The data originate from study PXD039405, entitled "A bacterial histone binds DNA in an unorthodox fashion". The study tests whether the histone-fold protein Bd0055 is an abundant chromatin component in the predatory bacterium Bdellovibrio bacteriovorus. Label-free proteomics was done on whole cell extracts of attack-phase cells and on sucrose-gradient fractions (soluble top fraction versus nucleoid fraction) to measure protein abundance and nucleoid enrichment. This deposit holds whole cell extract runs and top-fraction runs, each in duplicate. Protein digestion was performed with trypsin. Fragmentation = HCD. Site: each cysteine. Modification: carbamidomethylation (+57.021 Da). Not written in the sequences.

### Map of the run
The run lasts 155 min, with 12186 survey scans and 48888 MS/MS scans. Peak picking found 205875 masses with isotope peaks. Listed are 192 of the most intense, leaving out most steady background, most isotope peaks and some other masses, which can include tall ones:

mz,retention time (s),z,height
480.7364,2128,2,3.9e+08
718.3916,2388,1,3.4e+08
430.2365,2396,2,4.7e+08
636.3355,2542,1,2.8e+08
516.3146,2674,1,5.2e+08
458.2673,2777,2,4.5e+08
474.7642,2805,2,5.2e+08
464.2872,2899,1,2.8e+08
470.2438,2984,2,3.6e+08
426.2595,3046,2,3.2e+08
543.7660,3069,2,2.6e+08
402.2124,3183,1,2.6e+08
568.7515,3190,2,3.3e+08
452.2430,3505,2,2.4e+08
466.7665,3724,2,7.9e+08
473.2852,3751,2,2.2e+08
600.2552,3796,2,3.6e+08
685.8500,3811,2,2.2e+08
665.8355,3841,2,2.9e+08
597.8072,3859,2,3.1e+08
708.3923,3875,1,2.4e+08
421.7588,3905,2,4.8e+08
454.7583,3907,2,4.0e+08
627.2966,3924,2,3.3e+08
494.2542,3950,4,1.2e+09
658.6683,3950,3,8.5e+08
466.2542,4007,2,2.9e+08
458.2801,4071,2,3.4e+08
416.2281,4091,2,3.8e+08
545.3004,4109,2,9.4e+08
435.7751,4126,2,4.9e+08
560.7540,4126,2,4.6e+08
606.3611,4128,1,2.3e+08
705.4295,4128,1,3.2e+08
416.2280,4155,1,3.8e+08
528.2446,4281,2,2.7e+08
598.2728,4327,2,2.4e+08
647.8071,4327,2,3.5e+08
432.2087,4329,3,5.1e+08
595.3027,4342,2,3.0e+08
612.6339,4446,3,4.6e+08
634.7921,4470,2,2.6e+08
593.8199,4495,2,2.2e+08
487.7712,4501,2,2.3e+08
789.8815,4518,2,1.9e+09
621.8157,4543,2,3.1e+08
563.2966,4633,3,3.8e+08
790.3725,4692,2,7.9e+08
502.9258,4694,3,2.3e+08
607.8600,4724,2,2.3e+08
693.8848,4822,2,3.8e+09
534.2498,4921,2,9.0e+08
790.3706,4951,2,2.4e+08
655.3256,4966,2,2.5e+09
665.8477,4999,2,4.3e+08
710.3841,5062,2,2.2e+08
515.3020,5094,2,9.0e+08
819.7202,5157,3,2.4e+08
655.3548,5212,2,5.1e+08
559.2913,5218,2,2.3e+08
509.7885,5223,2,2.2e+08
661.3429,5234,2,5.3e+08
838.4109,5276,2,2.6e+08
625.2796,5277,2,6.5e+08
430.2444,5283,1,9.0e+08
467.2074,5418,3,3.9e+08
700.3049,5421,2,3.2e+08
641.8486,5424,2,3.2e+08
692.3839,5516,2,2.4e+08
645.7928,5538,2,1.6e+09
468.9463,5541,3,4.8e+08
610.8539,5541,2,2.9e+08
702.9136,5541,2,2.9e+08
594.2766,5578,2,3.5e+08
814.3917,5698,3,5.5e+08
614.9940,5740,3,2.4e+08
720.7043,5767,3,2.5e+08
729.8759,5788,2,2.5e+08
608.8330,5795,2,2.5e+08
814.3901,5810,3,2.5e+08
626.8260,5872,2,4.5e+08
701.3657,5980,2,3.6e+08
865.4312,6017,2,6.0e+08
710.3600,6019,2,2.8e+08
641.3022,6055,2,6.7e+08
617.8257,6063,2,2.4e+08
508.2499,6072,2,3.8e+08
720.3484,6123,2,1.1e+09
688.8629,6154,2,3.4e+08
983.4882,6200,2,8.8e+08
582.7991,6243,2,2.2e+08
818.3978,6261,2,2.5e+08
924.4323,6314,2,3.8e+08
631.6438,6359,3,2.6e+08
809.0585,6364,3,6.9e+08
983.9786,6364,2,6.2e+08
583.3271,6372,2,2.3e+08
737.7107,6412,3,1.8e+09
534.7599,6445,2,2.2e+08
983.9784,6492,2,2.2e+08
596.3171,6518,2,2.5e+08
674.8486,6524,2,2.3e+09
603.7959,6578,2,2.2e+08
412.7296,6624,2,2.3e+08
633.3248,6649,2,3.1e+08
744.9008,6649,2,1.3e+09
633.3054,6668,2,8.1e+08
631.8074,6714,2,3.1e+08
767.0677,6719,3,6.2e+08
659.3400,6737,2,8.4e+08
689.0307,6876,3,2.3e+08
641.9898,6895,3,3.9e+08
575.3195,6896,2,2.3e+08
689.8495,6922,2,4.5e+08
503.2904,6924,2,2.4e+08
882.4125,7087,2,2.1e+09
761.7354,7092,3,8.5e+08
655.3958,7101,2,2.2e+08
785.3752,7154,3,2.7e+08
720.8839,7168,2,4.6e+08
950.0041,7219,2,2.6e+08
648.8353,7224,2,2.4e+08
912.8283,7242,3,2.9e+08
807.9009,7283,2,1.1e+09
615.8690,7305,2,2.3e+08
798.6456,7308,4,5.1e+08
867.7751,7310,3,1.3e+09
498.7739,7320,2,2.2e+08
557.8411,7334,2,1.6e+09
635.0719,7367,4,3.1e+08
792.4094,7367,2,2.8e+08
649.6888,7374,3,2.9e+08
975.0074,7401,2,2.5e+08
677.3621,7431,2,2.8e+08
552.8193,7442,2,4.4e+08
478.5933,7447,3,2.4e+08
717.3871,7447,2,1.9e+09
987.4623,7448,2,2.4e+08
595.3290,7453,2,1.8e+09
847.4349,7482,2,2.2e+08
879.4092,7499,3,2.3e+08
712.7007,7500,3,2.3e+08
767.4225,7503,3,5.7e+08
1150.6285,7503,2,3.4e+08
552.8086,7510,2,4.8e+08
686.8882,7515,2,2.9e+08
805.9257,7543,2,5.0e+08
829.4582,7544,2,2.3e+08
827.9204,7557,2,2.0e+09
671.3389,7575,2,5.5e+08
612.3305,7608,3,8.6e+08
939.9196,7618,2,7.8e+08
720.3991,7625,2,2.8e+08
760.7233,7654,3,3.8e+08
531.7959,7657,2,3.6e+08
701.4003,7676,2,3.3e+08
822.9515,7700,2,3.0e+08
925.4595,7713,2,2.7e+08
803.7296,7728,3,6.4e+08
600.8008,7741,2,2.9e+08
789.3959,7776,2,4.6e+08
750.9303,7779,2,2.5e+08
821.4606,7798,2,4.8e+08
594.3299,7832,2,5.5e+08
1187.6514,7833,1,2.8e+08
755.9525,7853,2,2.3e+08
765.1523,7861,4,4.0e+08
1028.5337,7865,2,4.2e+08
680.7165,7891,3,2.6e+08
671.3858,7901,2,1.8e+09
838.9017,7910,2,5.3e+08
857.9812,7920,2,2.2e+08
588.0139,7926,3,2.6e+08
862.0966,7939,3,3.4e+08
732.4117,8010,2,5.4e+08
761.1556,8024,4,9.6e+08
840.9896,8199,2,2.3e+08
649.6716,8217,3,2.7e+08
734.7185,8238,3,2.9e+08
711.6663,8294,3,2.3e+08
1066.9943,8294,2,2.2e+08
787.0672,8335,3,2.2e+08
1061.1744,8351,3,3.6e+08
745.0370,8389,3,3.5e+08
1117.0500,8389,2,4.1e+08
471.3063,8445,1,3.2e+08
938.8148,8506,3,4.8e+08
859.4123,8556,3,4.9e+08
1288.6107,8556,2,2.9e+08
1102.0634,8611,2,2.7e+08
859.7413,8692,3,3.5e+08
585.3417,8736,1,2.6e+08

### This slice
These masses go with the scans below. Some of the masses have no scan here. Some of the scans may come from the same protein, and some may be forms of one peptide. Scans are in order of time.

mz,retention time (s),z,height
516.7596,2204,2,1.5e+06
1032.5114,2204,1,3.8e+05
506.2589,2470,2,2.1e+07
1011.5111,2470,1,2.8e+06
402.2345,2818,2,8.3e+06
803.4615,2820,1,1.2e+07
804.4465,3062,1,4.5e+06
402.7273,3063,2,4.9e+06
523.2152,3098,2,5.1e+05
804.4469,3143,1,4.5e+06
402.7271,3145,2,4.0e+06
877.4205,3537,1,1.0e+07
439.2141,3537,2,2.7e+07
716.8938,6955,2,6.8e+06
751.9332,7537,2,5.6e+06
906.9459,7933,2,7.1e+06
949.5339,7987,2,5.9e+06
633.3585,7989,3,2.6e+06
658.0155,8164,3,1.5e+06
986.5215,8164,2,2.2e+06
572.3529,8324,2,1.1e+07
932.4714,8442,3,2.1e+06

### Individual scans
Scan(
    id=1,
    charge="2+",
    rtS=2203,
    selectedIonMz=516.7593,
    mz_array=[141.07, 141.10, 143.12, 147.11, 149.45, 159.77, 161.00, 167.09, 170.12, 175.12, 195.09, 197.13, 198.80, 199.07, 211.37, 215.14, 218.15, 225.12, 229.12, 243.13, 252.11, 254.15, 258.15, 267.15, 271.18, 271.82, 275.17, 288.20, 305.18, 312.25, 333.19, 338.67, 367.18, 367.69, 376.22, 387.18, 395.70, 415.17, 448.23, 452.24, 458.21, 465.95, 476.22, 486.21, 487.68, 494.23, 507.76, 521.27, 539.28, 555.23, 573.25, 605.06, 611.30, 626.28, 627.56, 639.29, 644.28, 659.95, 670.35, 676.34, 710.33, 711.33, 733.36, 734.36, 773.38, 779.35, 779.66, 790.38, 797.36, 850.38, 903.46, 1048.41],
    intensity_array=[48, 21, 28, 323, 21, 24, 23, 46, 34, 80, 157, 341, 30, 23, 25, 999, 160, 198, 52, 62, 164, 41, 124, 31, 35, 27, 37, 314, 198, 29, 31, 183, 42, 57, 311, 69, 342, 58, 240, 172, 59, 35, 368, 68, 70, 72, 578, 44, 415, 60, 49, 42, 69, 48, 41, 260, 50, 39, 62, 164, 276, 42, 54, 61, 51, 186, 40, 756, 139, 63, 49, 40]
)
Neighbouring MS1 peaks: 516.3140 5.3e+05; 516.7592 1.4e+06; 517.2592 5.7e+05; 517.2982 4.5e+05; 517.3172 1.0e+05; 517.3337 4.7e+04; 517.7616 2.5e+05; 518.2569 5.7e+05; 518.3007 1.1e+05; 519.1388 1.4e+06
Assigned peaks: y1 147.11; y2 218.15; y3 305.18; y4 376.22; y5 539.28; y6 676.34; y6²⁺ 338.67; y7 733.36; y7²⁺ 367.18; y8 790.38; y8²⁺ 395.70; y9²⁺ 452.24; b2 243.13; b5 494.23; y5-H2O 521.27; b2-H2O 225.12; b5-H2O 476.22; b6-H2O 639.29; b7-H2O 710.33; b8-H2O 797.36; a2 215.14; precursor-H2O²⁺ 507.76; int GH-CO 167.09; int GH 195.09; int GGH 252.11; int GGHY 415.17
Proposed peptide: ELGGHYASAK - confident, 99%
From: Flagellar P-ring protein (flgI, Q6MQD7)

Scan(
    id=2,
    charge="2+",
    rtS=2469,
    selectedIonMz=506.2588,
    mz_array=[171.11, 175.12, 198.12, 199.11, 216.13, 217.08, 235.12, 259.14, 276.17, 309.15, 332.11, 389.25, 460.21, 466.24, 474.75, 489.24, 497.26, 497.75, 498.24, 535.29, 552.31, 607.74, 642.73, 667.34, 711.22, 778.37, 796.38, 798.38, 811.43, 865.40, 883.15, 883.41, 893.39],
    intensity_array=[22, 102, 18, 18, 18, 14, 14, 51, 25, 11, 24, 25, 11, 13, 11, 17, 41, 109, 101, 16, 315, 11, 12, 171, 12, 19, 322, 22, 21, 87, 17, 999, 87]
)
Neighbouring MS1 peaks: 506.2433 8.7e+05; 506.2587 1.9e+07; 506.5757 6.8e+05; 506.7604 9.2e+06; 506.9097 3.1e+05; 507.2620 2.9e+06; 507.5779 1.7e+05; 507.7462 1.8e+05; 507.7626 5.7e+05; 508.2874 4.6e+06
Assigned peaks: y1 175.12; y2 276.17; y3 389.25; y4 552.31; y5 667.34; y6 796.38; y7 883.41; b2 216.13; y2-NH3 259.14; y6-H2O 778.37; y7-H2O 865.40; b2-H2O 198.12; b2-NH3 199.11; precursor-H2O²⁺ 497.26; precursor-NH3²⁺ 497.75; int SE 217.08; int SED 332.11
Proposed peptide: KSEDYLTR - confident, 99%
From: Small ribosomal subunit protein uS9 (rpsI, Q6MQH4)

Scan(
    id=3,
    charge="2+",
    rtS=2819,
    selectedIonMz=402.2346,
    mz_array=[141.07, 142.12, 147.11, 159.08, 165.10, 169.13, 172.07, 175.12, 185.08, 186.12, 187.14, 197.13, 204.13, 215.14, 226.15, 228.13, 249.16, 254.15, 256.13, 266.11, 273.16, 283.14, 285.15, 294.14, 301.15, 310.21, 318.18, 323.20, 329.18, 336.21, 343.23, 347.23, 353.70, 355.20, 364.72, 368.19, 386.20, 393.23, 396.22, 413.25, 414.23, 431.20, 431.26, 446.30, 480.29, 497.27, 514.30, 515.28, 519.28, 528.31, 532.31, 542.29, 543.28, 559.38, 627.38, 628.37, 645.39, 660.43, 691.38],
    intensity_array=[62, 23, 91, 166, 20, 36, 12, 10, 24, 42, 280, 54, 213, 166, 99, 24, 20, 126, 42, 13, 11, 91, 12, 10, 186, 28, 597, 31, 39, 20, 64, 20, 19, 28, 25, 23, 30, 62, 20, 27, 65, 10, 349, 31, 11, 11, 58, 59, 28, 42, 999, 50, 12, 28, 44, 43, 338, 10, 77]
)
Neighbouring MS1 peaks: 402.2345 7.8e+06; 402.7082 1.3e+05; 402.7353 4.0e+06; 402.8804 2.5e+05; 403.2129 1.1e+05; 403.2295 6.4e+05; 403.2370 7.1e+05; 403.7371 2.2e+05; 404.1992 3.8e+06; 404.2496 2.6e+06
Assigned peaks: y1 147.11; y2 204.13; y3 318.18; y4 431.26; y5 532.31; y6 645.39; y6²⁺ 323.20; b2 159.08; y2-H2O 186.12; y3-NH3 301.15; y4-H2O 413.25; y5-H2O 514.30; y5-NH3 515.28; y6-H2O 627.38; y7-H2O²⁺ 364.72; b2-H2O 141.07; b3-H2O 254.15; b4-H2O 355.20; precursor-H2O²⁺ 393.23; int NG 172.07; int TI-CO 187.14; int TI-H2O 197.13; int TI 215.14; int IN 228.13; int ING 285.15; int TIN 329.18; int TING 386.20
Proposed peptide: GTITINGK - confident, 99%
From: Small ribosomal subunit protein uS9 (rpsI, Q6MQH4)

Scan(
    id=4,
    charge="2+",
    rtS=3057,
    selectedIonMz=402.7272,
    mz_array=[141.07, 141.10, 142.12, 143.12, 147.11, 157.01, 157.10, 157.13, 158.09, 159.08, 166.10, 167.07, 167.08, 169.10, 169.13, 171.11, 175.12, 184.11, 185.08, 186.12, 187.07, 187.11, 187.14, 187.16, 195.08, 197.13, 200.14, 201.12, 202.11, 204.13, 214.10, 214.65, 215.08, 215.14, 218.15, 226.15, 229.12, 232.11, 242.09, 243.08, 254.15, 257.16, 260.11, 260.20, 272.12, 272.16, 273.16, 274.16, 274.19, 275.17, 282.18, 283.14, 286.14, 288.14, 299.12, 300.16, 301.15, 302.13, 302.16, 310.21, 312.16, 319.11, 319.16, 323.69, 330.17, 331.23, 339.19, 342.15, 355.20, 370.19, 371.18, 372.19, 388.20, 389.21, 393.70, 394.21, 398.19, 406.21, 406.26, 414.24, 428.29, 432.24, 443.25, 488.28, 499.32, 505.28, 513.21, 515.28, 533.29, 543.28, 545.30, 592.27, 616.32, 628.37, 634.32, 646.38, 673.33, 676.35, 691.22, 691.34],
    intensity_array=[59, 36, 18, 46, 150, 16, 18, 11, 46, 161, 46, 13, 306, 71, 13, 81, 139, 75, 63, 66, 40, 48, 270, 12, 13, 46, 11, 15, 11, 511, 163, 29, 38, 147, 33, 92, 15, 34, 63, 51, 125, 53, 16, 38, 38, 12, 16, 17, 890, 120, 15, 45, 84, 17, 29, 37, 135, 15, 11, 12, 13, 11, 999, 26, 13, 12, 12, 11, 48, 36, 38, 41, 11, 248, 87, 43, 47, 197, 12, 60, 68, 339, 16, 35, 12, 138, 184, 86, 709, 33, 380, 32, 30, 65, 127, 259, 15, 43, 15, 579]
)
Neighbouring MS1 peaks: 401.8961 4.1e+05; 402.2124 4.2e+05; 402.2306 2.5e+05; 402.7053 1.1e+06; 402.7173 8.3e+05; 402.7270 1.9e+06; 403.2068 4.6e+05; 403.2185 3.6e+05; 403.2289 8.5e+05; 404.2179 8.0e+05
Against scan 3, this peptide measures about 0.99 Da heavier. Recurring here: that scan's b2, y1 and y2. Moved by the same mass, divided by the ion's charge: scan 3's y3 to 319.16, y4 to 432.24, y5 to 533.29, y6 to 646.38, y6²⁺ to 323.69.
Assigned peaks: y1 147.11; y2 204.13; y3 319.16; y4 432.24; y5 533.29; y6 646.38; y6²⁺ 323.69; b2 159.08; b3 272.16; y2-H2O 186.12; y2-NH3 187.11; y3-H2O 301.15; y3-NH3 302.13; y4-H2O 414.24; y5-H2O 515.28; y6-H2O 628.37; b2-H2O 141.07; b3-H2O 254.15; b4-H2O 355.20; int IN[Deamidated]G 286.14; int TIN[Deamidated]-H2O 312.16; int TIN[Deamidated] 330.17; int ITIN[Deamidated] 443.25
Proposed peptide: GTITIN[Deamidated]GK - confident, 99%
From: Small ribosomal subunit protein uS9 (rpsI, Q6MQH4)

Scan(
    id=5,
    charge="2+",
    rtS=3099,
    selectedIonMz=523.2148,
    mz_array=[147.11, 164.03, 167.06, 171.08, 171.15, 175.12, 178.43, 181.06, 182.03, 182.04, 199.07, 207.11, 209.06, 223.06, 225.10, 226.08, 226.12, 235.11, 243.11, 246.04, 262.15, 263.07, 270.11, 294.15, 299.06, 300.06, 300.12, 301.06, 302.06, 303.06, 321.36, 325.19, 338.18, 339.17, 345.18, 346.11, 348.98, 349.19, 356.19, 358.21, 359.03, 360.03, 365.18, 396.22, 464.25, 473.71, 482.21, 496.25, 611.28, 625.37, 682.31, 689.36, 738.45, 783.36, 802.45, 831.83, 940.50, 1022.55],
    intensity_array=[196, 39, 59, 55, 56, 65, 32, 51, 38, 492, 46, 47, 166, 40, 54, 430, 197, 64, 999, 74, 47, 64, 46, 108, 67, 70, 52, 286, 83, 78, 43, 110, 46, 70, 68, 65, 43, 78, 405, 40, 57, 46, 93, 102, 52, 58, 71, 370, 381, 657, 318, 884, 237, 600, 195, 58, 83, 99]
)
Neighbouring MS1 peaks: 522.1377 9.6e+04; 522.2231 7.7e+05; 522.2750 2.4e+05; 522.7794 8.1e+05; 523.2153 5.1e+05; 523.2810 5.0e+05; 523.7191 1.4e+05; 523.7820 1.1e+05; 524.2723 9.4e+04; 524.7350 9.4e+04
Assigned peaks: y1 175.12; y2 262.15; y3 349.19; y4 496.25; y5 611.28; y6 682.31; y7 783.36; b2 263.07; b2-CH4SO 199.07; b3-CH4SO 300.12; b3-H2O 346.11
Proposed peptide: DM[Oxidation]TADFSSR - confident, 99%
From: Flagellar P-ring protein (flgI, Q6MQD7)

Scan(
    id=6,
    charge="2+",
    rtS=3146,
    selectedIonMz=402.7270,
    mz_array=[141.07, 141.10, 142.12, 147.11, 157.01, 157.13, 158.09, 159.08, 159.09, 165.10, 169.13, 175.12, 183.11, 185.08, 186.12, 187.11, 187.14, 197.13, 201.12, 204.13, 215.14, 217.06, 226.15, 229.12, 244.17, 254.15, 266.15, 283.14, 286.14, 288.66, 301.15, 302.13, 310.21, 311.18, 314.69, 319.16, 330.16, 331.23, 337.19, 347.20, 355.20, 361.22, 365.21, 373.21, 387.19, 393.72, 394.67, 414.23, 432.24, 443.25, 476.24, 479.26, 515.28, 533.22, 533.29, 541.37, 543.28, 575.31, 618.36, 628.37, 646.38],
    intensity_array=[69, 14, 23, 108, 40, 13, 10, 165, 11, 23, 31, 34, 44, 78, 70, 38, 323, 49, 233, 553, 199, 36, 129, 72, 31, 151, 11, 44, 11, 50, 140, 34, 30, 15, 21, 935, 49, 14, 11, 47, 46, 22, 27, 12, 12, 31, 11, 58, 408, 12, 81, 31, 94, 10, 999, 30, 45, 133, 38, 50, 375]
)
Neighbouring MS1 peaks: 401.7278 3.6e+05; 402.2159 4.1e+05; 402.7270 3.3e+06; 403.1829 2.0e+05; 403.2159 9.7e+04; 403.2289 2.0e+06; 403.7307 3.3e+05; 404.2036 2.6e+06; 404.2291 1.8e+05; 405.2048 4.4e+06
Same precursor as scan 4. The peaks in common include that scan's b2, y1, y2, y3, y4, y5 and y6.
Assigned peaks: y1 147.11; y2 204.13; y3 319.16; y4 432.24; y5 533.29; y6 646.38; b2 159.08; b4 373.21; y2-H2O 186.12; y2-NH3 187.11; y3-H2O 301.15; y3-NH3 302.13; y4-H2O 414.23; y5-H2O 515.28; y6-H2O 628.37; y6-H2O²⁺ 314.69; y7-H2O²⁺ 365.21; b2-H2O 141.07; b3-H2O 254.15; b4-H2O 355.20; a3 244.17; precursor-H2O²⁺ 393.72; int TI-CO 187.14; int TI-H2O 197.13; int IN[Deamidated]-CO 201.12; int TI 215.14; int IN[Deamidated] 229.12; int IN[Deamidated]G 286.14; int TIN[Deamidated] 330.16; int TIN[Deamidated]G 387.19; int ITIN[Deamidated] 443.25
Proposed peptide: GTITIN[Deamidated]GK - confident, 99%
From: Small ribosomal subunit protein uS9 (rpsI, Q6MQH4)

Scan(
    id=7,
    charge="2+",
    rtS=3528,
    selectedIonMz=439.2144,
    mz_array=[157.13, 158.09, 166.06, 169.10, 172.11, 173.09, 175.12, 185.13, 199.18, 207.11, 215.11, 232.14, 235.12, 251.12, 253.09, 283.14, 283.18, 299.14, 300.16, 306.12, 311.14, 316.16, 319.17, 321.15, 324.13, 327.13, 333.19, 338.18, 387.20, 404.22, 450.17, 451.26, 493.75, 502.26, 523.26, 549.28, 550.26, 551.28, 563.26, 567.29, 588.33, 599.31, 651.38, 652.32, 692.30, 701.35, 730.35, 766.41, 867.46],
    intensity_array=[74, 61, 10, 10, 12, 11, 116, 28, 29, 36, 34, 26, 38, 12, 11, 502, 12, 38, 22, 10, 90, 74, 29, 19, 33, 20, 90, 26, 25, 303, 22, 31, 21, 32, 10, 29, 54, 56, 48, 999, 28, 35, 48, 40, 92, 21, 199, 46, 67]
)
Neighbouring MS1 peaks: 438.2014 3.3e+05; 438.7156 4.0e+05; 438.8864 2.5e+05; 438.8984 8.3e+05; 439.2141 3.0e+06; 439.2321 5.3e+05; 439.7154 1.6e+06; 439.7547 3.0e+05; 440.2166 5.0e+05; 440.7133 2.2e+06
Assigned peaks: y1 175.12; y2 232.14; y3 333.19; y4 404.22; y5 567.29; y6 730.35; b2 311.14; y1-NH3 158.09; y2-NH3 215.11; y3-NH3 316.16; y4-NH3 387.20; y5-H2O 549.28; y5-NH3 550.26; a2 283.14; int AT 173.09; int YY-CO 299.14; int YY 327.13
Proposed peptide: FYYATGR - confident, 99%
From: Small ribosomal subunit protein uS9 (rpsI, Q6MQH4)

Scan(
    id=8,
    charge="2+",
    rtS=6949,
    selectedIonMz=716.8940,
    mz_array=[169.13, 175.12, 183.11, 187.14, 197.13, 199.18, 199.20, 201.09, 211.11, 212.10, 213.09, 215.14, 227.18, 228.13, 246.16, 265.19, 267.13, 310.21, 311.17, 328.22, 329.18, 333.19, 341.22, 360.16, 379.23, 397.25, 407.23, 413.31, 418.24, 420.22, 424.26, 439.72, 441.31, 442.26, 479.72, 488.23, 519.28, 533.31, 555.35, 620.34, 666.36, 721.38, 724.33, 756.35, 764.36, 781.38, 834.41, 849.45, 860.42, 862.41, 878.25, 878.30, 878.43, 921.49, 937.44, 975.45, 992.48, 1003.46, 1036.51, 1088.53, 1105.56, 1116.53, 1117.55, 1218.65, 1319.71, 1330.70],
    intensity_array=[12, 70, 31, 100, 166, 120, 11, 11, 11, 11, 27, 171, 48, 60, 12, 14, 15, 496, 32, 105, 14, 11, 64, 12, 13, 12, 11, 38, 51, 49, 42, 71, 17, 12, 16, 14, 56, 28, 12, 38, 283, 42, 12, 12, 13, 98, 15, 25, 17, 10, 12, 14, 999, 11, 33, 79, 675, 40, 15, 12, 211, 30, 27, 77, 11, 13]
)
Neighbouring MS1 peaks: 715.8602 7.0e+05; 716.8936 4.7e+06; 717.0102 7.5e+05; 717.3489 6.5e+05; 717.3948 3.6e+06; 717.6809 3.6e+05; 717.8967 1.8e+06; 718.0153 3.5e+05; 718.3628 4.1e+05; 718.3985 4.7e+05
Assigned peaks: y1 175.12; y2 246.16; y4 418.24; y5 519.28; y6 666.36; y7 781.38; y8 878.43; y8²⁺ 439.72; y9 992.48; y10 1105.56; y11 1218.65; b2 215.14; b3 328.22; b4 441.31; b5 555.35; y7-NH3 764.36; y8-H2O 860.42; y9-NH3 975.45; y9-NH3²⁺ 488.23; y10-NH3 1088.53; b2-H2O 197.13; b3-H2O 310.21; a2 187.14; a4 413.31; int LI-CO 199.18; int NP 212.10; int PD 213.09; int LI 227.18; int IN 228.13; int LIN 341.22; int PDF 360.16
Proposed peptide: LTLINPDFTTAAR - confident, 99%
From: Flagellar P-ring protein (flgI, Q6MQD7)

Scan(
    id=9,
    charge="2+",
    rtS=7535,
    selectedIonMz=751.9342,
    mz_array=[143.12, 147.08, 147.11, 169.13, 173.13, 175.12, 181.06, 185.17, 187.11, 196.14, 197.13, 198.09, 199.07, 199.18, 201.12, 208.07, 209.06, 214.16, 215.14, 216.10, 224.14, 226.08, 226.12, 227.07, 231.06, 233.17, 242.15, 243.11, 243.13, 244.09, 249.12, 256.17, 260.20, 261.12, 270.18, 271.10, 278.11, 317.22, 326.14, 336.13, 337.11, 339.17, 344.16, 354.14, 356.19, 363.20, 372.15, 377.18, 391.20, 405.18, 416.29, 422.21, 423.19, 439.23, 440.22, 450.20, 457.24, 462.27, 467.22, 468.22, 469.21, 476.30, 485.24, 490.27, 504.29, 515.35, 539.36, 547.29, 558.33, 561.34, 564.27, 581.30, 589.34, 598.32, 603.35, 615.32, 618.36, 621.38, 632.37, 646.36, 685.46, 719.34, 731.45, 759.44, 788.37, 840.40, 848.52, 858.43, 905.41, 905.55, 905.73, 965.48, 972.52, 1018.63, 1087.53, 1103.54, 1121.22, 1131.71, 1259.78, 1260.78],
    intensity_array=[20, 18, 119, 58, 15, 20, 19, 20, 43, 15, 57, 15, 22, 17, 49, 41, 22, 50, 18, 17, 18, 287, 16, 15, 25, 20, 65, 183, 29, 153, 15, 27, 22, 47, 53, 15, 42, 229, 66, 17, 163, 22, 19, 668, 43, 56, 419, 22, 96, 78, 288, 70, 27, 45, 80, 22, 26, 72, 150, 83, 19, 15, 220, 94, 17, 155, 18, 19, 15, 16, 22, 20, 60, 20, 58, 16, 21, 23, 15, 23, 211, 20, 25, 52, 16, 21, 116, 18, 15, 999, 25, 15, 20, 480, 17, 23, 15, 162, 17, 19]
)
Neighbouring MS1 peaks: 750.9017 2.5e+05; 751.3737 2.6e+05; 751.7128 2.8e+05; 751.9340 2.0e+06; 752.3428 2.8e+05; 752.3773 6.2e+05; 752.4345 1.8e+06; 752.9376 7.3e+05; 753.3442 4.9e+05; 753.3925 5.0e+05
Assigned peaks: y1 147.11; y2 260.20; y3 317.22; y4 416.29; y5 515.35; y7 685.46; y8 848.52; y9 905.55; y10 1018.63; y11 1131.71; y12 1259.78; b2 244.09; b3 372.15; b4 485.24; b5 598.32; b2-H2O 226.08; b2-NH3 227.07; b3-H2O 354.14; b4-H2O 467.22; b5-NH3 581.30; a2 216.10; a3 344.16; a4 457.24; int QL-CO 214.16; int QL 242.15; int NQ 243.11; int VVG 256.17; int GIV 270.18; int GYG 278.11; int NQL 356.19; int IGYG 391.20; y12+i 1260.78
Proposed peptide: ENQLIGYGIVVGLK - possible, 50% or ENQLLGYGIVVGLK - possible, 50%
From: Flagellar P-ring protein (flgI, Q6MQD7)

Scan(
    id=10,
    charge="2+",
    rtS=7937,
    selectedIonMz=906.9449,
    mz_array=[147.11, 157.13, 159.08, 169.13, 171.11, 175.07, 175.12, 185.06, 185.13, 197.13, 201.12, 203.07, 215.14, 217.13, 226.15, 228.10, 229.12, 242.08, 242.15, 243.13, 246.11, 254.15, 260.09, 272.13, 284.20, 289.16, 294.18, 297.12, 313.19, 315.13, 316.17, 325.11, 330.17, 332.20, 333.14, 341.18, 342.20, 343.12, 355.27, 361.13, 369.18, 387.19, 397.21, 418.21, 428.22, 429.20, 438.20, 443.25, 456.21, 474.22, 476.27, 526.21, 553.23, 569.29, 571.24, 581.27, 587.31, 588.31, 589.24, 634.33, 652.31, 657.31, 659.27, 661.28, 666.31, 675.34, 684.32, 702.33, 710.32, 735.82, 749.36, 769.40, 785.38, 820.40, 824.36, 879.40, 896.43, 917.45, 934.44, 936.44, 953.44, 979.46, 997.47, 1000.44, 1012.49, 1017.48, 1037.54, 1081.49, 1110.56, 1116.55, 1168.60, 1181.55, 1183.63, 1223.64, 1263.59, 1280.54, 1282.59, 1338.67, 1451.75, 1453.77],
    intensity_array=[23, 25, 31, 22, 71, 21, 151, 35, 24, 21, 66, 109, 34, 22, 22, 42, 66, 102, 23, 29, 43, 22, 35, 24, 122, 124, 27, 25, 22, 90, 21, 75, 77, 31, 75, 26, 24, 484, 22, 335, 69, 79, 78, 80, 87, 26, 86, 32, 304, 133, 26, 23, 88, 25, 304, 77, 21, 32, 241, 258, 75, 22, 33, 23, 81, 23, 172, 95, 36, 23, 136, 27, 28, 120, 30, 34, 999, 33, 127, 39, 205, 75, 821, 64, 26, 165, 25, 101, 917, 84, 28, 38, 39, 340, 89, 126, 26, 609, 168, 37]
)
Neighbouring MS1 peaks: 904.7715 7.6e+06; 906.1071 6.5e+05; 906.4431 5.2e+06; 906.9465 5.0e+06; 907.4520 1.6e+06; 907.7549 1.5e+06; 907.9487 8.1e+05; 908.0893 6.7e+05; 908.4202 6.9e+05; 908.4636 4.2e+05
Assigned peaks: y1 175.12; y2 289.16; y3 418.21; y4 581.27; y5 652.31; y7 896.43; y8 997.47; y9 1110.56; y10 1223.64; y11 1338.67; y12 1451.75; b2 203.07; b3 260.09; b4 361.13; b5 474.22; b6 589.24; b7 702.33; y2-NH3 272.13; y7-NH3 879.40; y8-H2O 979.46; b2-H2O 185.06; b3-H2O 242.08; b4-H2O 343.12; b5-H2O 456.21; b6-H2O 571.24; b7-H2O 684.32; a2 175.07; a4 333.14; int GT 159.08; int TI-H2O 197.13; int ID-CO 201.12; int TI 215.14; int SGT-H2O 228.10; int ID 229.12; int SGT 246.11; int PFA 316.17; int TID 330.17; int IDI 342.20; int GTID 387.19; int TIDI 443.25
Proposed peptide: DSGTIDIITPFAYENR with an M+1 precursor - confident, 99%
From: Flagellar P-ring protein (flgI, Q6MQD7)

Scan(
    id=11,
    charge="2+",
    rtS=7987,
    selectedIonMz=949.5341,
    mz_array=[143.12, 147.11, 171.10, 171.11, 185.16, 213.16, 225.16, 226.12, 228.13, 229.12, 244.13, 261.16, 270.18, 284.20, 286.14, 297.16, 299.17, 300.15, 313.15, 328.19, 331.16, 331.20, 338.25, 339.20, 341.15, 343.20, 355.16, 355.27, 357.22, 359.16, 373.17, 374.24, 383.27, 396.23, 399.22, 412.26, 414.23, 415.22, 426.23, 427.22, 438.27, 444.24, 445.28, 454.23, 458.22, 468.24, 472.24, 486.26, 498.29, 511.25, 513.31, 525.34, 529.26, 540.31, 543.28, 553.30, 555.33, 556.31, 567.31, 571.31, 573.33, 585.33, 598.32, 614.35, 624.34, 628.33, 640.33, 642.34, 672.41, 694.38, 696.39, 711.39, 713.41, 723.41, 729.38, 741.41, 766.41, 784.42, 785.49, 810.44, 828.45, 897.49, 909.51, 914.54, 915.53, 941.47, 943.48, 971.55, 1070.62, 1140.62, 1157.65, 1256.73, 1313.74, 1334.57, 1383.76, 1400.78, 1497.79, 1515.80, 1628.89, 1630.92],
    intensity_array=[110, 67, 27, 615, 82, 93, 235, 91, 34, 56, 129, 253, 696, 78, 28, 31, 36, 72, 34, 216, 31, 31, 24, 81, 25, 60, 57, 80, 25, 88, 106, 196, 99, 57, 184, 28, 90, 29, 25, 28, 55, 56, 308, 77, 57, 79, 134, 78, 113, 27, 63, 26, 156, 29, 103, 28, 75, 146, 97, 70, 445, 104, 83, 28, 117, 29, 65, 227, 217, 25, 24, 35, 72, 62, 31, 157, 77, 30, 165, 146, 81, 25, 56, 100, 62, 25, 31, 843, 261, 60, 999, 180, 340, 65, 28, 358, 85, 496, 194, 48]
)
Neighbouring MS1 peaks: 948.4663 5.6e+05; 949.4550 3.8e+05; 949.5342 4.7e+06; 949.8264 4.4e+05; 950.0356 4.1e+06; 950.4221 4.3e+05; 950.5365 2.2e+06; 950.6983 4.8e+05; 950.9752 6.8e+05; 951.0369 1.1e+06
Assigned peaks: y1 147.11; y2 261.16; y3 374.24; y4 445.28; y5 573.33; y6 672.41; y7 785.49; y8 914.54; y9 971.55; y10 1070.62; y11 1157.65; y13 1313.74; y14 1400.78; y15 1515.80; y16 1628.89; b2 171.11; b3 270.18; b4 383.27; b5 498.29; b6 585.33; b7 642.34; b8 741.41; b9 828.45; y2-NH3 244.13; y3-NH3 357.22; y5-NH3 556.31; y11-NH3 1140.62; y14-NH3 1383.76; y15-H2O 1497.79; b6-H2O 567.31; b7-H2O 624.34; b8-H2O 723.41; b9-H2O 810.44; b10-H2O 909.51; a2 143.12; a4 355.27; a7 614.35; int VL-CO 185.16; int VL 213.16; int VQ 228.13; int LD 229.12; int AVL 284.20; int VGE 286.14; int VQA 299.17; int GEL 300.15; int VLD 328.19; int SGVS 331.16; int GVSV 343.20; int DSGV 359.16; int LDSG 373.17; int AVLD 399.22
Proposed peptide: VAVLDSGVSVGELVQALNK - confident, 99%
From: Flagellar P-ring protein (flgI, Q6MQD7)

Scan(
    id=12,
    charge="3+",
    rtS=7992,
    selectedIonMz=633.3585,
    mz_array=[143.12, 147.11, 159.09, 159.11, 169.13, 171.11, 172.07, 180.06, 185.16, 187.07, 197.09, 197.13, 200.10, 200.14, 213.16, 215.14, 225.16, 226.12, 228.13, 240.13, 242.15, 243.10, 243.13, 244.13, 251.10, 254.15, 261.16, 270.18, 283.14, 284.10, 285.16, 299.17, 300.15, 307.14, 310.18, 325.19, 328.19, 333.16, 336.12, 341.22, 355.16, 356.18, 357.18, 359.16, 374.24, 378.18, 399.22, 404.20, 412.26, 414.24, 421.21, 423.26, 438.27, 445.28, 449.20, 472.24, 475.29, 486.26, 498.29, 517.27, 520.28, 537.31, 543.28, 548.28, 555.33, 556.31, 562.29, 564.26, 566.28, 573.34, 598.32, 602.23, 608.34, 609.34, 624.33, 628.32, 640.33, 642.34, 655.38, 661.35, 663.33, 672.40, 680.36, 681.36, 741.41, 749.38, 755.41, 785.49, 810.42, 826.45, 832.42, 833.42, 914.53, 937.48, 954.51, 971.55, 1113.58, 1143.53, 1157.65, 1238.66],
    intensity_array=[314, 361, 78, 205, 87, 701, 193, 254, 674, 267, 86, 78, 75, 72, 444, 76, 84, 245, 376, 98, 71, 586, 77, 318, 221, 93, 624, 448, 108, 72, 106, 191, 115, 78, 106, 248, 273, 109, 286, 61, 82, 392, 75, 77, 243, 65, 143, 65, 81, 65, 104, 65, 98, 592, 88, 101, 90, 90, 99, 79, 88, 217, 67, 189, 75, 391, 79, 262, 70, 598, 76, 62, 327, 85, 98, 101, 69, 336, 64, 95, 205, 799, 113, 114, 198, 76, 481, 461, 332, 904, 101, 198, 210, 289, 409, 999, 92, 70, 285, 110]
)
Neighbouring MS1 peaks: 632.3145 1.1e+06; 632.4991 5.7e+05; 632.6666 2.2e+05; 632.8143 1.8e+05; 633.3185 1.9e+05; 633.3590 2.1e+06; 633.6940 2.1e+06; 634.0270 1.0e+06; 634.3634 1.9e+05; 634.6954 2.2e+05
Same neutral mass as scan 11, at another charge and at about the same time. Shared peaks include scan 11's y3, y4, y5, y6, y7, y8, y9 and y11.
Assigned peaks: y1 147.11; y2 261.16; y3 374.24; y4 445.28; y5 573.34; y6 672.40; y7 785.49; y8 914.53; y9 971.55; y11 1157.65; b2 171.11; b3 270.18; b5 498.29; b7 642.34; b8 741.41; b12 1113.58; y2-NH3 244.13; y5-NH3 556.31; y6-NH3 655.38; y6-NH3²⁺ 328.19; y9-NH3 954.51; b7-H2O 624.33; b9-H2O 810.42; a2 143.12; int GE 187.07; int QA 200.10; int VQ-CO 200.14; int EL-CO 215.14; int VQ 228.13; int EL 243.13; int VQA 299.17; int GEL 300.15; int DSGV 359.16; int AVLD 399.22; int LVQA 412.26
Proposed peptide: VAVLDSGVSVGELVQALNK - confident, 99%
From: Flagellar P-ring protein (flgI, Q6MQD7)
Likely co-fragmented peptide: IVDYGLGNIQAFANLYK [z=3] - b2 213.16; y2 310.18; y4 537.31; b5 548.28; y5 608.34; b6 661.35; y6 755.41; y7 826.45; b8 832.42

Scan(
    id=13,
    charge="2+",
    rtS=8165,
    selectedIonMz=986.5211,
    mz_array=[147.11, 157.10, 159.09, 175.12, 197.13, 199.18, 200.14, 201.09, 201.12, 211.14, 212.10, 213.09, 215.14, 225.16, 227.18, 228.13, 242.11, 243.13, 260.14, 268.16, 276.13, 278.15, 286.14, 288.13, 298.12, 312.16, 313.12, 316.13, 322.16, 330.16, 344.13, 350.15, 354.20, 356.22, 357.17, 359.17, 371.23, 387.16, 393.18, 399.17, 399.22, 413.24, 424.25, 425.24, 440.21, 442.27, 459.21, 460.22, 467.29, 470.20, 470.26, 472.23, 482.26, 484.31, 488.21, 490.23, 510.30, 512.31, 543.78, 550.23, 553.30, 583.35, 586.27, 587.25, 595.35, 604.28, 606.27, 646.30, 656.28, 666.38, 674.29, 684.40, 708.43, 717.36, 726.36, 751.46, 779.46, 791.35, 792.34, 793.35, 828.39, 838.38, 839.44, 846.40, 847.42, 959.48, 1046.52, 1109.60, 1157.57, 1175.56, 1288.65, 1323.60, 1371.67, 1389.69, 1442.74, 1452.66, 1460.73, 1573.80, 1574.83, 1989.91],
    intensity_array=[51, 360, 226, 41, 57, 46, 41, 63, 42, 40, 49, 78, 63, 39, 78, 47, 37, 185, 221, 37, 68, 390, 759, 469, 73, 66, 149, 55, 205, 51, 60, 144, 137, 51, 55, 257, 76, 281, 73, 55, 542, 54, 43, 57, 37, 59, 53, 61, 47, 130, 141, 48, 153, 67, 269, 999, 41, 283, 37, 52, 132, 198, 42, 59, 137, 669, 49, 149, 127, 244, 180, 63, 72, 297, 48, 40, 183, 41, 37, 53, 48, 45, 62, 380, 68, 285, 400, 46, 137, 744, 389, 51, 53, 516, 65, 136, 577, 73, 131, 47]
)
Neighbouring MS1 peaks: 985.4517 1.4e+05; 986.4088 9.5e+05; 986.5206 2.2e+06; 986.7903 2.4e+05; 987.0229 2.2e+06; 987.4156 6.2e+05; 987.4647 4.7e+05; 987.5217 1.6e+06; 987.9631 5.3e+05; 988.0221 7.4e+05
Assigned peaks: y1 147.11; y2 278.15; y3 393.18; y4 490.23; y5 604.28; y6 717.36; y7 846.40; y8 959.48; y9 1046.52; y10 1175.56; y11 1288.65; y12 1389.69; y13 1460.73; y14 1573.80; b2 157.10; b3 286.14; b4 399.22; b5 512.31; b6 583.35; b7 684.40; y4-H2O 472.23; y5-H2O 586.27; y5-NH3 587.25; y7-H2O 828.39; y10-H2O 1157.57; y12-H2O 1371.67; y13-H2O 1442.74; b7-H2O 666.38; b8-H2O 779.46; a4 371.23; a5 484.31; int TI-H2O 197.13; int LL-CO 199.18; int IN-CO 200.14; int SI 201.12; int NP 212.10; int PD 213.09; int TI 215.14; int LL 227.18; int IN 228.13; int EL 243.13; int IES-H2O 312.16; int IES 330.16; int PDM 344.13; int ELL 356.22; int EIN 357.17; int INPD 440.21; int ESIE 459.21; int IEIN 470.26
Proposed peptide: GVELLATIESIEINPDMK - confident, 99%
From: Flagellar P-ring protein (flgI, Q6MQD7)

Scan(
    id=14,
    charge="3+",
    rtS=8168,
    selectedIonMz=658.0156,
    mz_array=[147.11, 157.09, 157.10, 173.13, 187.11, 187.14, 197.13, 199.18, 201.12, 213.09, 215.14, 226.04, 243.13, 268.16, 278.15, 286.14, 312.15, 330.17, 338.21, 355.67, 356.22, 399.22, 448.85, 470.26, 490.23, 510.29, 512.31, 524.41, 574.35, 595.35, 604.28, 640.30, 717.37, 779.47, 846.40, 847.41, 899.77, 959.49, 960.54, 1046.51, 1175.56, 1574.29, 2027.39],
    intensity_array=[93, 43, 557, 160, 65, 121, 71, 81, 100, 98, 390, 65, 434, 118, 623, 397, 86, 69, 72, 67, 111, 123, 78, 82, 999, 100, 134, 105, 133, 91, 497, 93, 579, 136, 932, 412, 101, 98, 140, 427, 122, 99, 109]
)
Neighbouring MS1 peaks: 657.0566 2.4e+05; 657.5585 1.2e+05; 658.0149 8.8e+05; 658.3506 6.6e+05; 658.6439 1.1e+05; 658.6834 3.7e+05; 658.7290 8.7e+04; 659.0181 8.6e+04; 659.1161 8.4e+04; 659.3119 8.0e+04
Same neutral mass as scan 13, at another charge and at about the same time. Shared peaks include that scan's y2, y4, y5, y6, y7, y8, y9 and y10.
Assigned peaks: y1 147.11; y2 278.15; y4 490.23; y5 604.28; y6 717.37; y7 846.40; y8 959.49; y9 1046.51; y10 1175.56; b2 157.10; b3 286.14; b4 399.22; b5 512.31; b8-H2O 779.47; int SI-CO 173.13; int TI-CO 187.14; int TI-H2O 197.13; int SI 201.12; int PD 213.09; int TI 215.14; int EL 243.13; int IES-H2O 312.15; int IES 330.17; int ELL-H2O 338.21; int ELL 356.22; int IEIN 470.26
Proposed peptide: GVELLATIESIEINPDMK - confident, 99%
From: Flagellar P-ring protein (flgI, Q6MQD7)

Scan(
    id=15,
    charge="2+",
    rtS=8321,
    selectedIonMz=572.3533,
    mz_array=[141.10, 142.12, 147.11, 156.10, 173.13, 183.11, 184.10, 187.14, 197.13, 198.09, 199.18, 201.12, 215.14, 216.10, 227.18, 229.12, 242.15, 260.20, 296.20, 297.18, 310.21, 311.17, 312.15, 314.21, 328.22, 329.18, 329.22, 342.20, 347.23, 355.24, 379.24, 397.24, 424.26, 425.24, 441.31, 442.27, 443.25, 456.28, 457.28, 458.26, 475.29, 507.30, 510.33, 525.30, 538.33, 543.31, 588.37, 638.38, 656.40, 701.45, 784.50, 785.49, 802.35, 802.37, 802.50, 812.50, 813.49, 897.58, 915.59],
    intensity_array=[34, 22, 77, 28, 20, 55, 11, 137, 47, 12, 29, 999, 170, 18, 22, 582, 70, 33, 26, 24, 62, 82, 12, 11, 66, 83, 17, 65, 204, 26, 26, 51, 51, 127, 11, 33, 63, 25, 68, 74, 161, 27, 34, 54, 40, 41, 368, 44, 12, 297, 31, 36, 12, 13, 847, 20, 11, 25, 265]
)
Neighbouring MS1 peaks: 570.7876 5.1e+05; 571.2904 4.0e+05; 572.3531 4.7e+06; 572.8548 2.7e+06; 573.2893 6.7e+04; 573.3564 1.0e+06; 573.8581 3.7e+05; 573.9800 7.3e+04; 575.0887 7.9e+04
Assigned peaks: y1 147.11; y2 260.20; y3 347.23; y4 475.29; y5 588.37; y6 701.45; y7 802.50; y8 915.59; b2 229.12; b3 342.20; b4 443.25; y3-H2O 329.22; y4-H2O 457.28; y4-NH3 458.26; y7-H2O 784.50; y8-H2O 897.58; b4-H2O 425.24; b5-H2O 538.33; a2 201.12; a3 314.21; int IT-CO 187.14; int IT-H2O 197.13; int QS-H2O 198.09; int LI-CO 199.18; int IT 215.14; int QS 216.10; int LI 227.18; int LQ 242.15; int LIT-H2O 310.21; int LQS-H2O 311.17; int LIT 328.22; int LQS 329.18; int ILQ 355.24; int LITI 441.31; int ILQS 442.27; int TILQ 456.28
Proposed peptide: DLITILQSIK - confident, 99%
From: Flagellar P-ring protein (flgI, Q6MQD7)

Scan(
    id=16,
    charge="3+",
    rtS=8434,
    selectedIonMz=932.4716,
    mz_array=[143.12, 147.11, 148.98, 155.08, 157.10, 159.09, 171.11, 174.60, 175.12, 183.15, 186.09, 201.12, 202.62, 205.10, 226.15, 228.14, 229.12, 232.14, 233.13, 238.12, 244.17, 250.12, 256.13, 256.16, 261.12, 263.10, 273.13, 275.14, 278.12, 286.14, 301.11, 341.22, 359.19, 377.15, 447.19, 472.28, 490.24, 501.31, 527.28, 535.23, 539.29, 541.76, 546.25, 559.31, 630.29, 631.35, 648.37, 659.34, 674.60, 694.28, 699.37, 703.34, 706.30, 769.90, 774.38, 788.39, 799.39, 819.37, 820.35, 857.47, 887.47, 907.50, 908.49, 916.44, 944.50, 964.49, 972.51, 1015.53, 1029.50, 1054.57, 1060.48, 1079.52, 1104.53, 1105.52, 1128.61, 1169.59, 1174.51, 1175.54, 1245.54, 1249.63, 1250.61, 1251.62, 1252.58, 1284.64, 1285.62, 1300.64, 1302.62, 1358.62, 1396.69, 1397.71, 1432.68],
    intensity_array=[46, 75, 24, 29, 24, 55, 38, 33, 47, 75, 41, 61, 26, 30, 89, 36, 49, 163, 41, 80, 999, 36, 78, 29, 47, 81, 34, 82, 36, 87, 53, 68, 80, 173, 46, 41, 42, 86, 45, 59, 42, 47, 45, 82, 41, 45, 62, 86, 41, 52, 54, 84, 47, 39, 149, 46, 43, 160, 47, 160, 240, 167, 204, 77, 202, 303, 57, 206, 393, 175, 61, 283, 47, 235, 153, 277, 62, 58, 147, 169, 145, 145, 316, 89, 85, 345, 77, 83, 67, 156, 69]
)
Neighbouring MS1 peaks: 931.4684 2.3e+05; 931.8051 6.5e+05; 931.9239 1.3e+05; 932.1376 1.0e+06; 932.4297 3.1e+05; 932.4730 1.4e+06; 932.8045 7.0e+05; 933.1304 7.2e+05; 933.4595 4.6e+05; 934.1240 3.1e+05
Assigned peaks: y1 147.11; y2 244.17; y5 501.31; y6 648.37; y10 964.49; y11 1079.52; y13 1249.63; y14 1396.69; b2 171.11; b6 659.34; b7 819.37; b9 1029.50; b12 1284.64; b13 1397.71; y2-H2O 226.15; y6-NH3 631.35; a2 143.12; int GGA 186.09; int PTG-H2O 238.12; int PTG 256.13; int GLD 286.14; int DGGA 301.11; int GPYE 447.19
Proposed peptide: IGPYEVCPIPTGLFGLDGGAMFGTVPK with an M+2 precursor - confident, 99%
From: MBL fold metallo-hydrolase (B9G79_04775, A0A1Z3N653)
Likely co-fragmented peptide: AVGPYSQAIQIGDMLFCSGQISIDPK [z=3] - y3 359.19; y4 472.28; y5 559.31; b7 703.34; b8 774.38; y8 857.47; b9 887.47; y9 944.50; b10 1015.53; y10 1104.53; b11 1128.61

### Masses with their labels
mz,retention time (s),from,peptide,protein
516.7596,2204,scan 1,ELGGHYASAK,flgI
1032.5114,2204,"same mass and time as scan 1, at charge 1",ELGGHYASAK,flgI
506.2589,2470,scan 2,KSEDYLTR,rpsI
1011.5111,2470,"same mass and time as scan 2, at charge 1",KSEDYLTR,rpsI
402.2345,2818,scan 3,GTITINGK,rpsI
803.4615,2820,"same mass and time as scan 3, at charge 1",GTITINGK,rpsI
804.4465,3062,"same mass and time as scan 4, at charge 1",GTITIN[Deamidated]GK,rpsI
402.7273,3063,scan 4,GTITIN[Deamidated]GK,rpsI
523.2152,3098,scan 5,DM[Oxidation]TADFSSR,flgI
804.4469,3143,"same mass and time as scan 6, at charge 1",GTITIN[Deamidated]GK,rpsI
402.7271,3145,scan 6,GTITIN[Deamidated]GK,rpsI
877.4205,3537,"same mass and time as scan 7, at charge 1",FYYATGR,rpsI
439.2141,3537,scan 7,FYYATGR,rpsI
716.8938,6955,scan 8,LTLINPDFTTAAR,flgI
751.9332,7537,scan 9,ENQLIGYGIVVGLK (I or L uncertain),flgI
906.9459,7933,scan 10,DSGTIDIITPFAYENR with an M+1 precursor,flgI
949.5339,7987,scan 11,VAVLDSGVSVGELVQALNK,flgI
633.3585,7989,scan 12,VAVLDSGVSVGELVQALNK,flgI
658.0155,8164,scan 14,GVELLATIESIEINPDMK,flgI
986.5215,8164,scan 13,GVELLATIESIEINPDMK,flgI
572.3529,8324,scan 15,DLITILQSIK,flgI
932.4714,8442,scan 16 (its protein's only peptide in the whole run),IGPYEVCPIPTGLFGLDGGAMFGTVPK with an M+2 precursor,MBL fold metallo-hydrolase (A0A1Z3N653) (rests on one peptide)

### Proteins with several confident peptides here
- Scans 1, 5, 8, 9, 10, 11, 12, 13, 14 and 15: 8 peptides of Flagellar P-ring protein (flgI, Q6MQD7). These scans cover residues 38-51, 168-176, 181-193, 201-244, 289-307 and 314-323 of its 335 residues.
- Scans 2, 3, 4, 6 and 7: 3 peptides of Small ribosomal subunit protein uS9 (rpsI, Q6MQH4). These scans cover residues 7-13 and 28-43 of its 132 residues.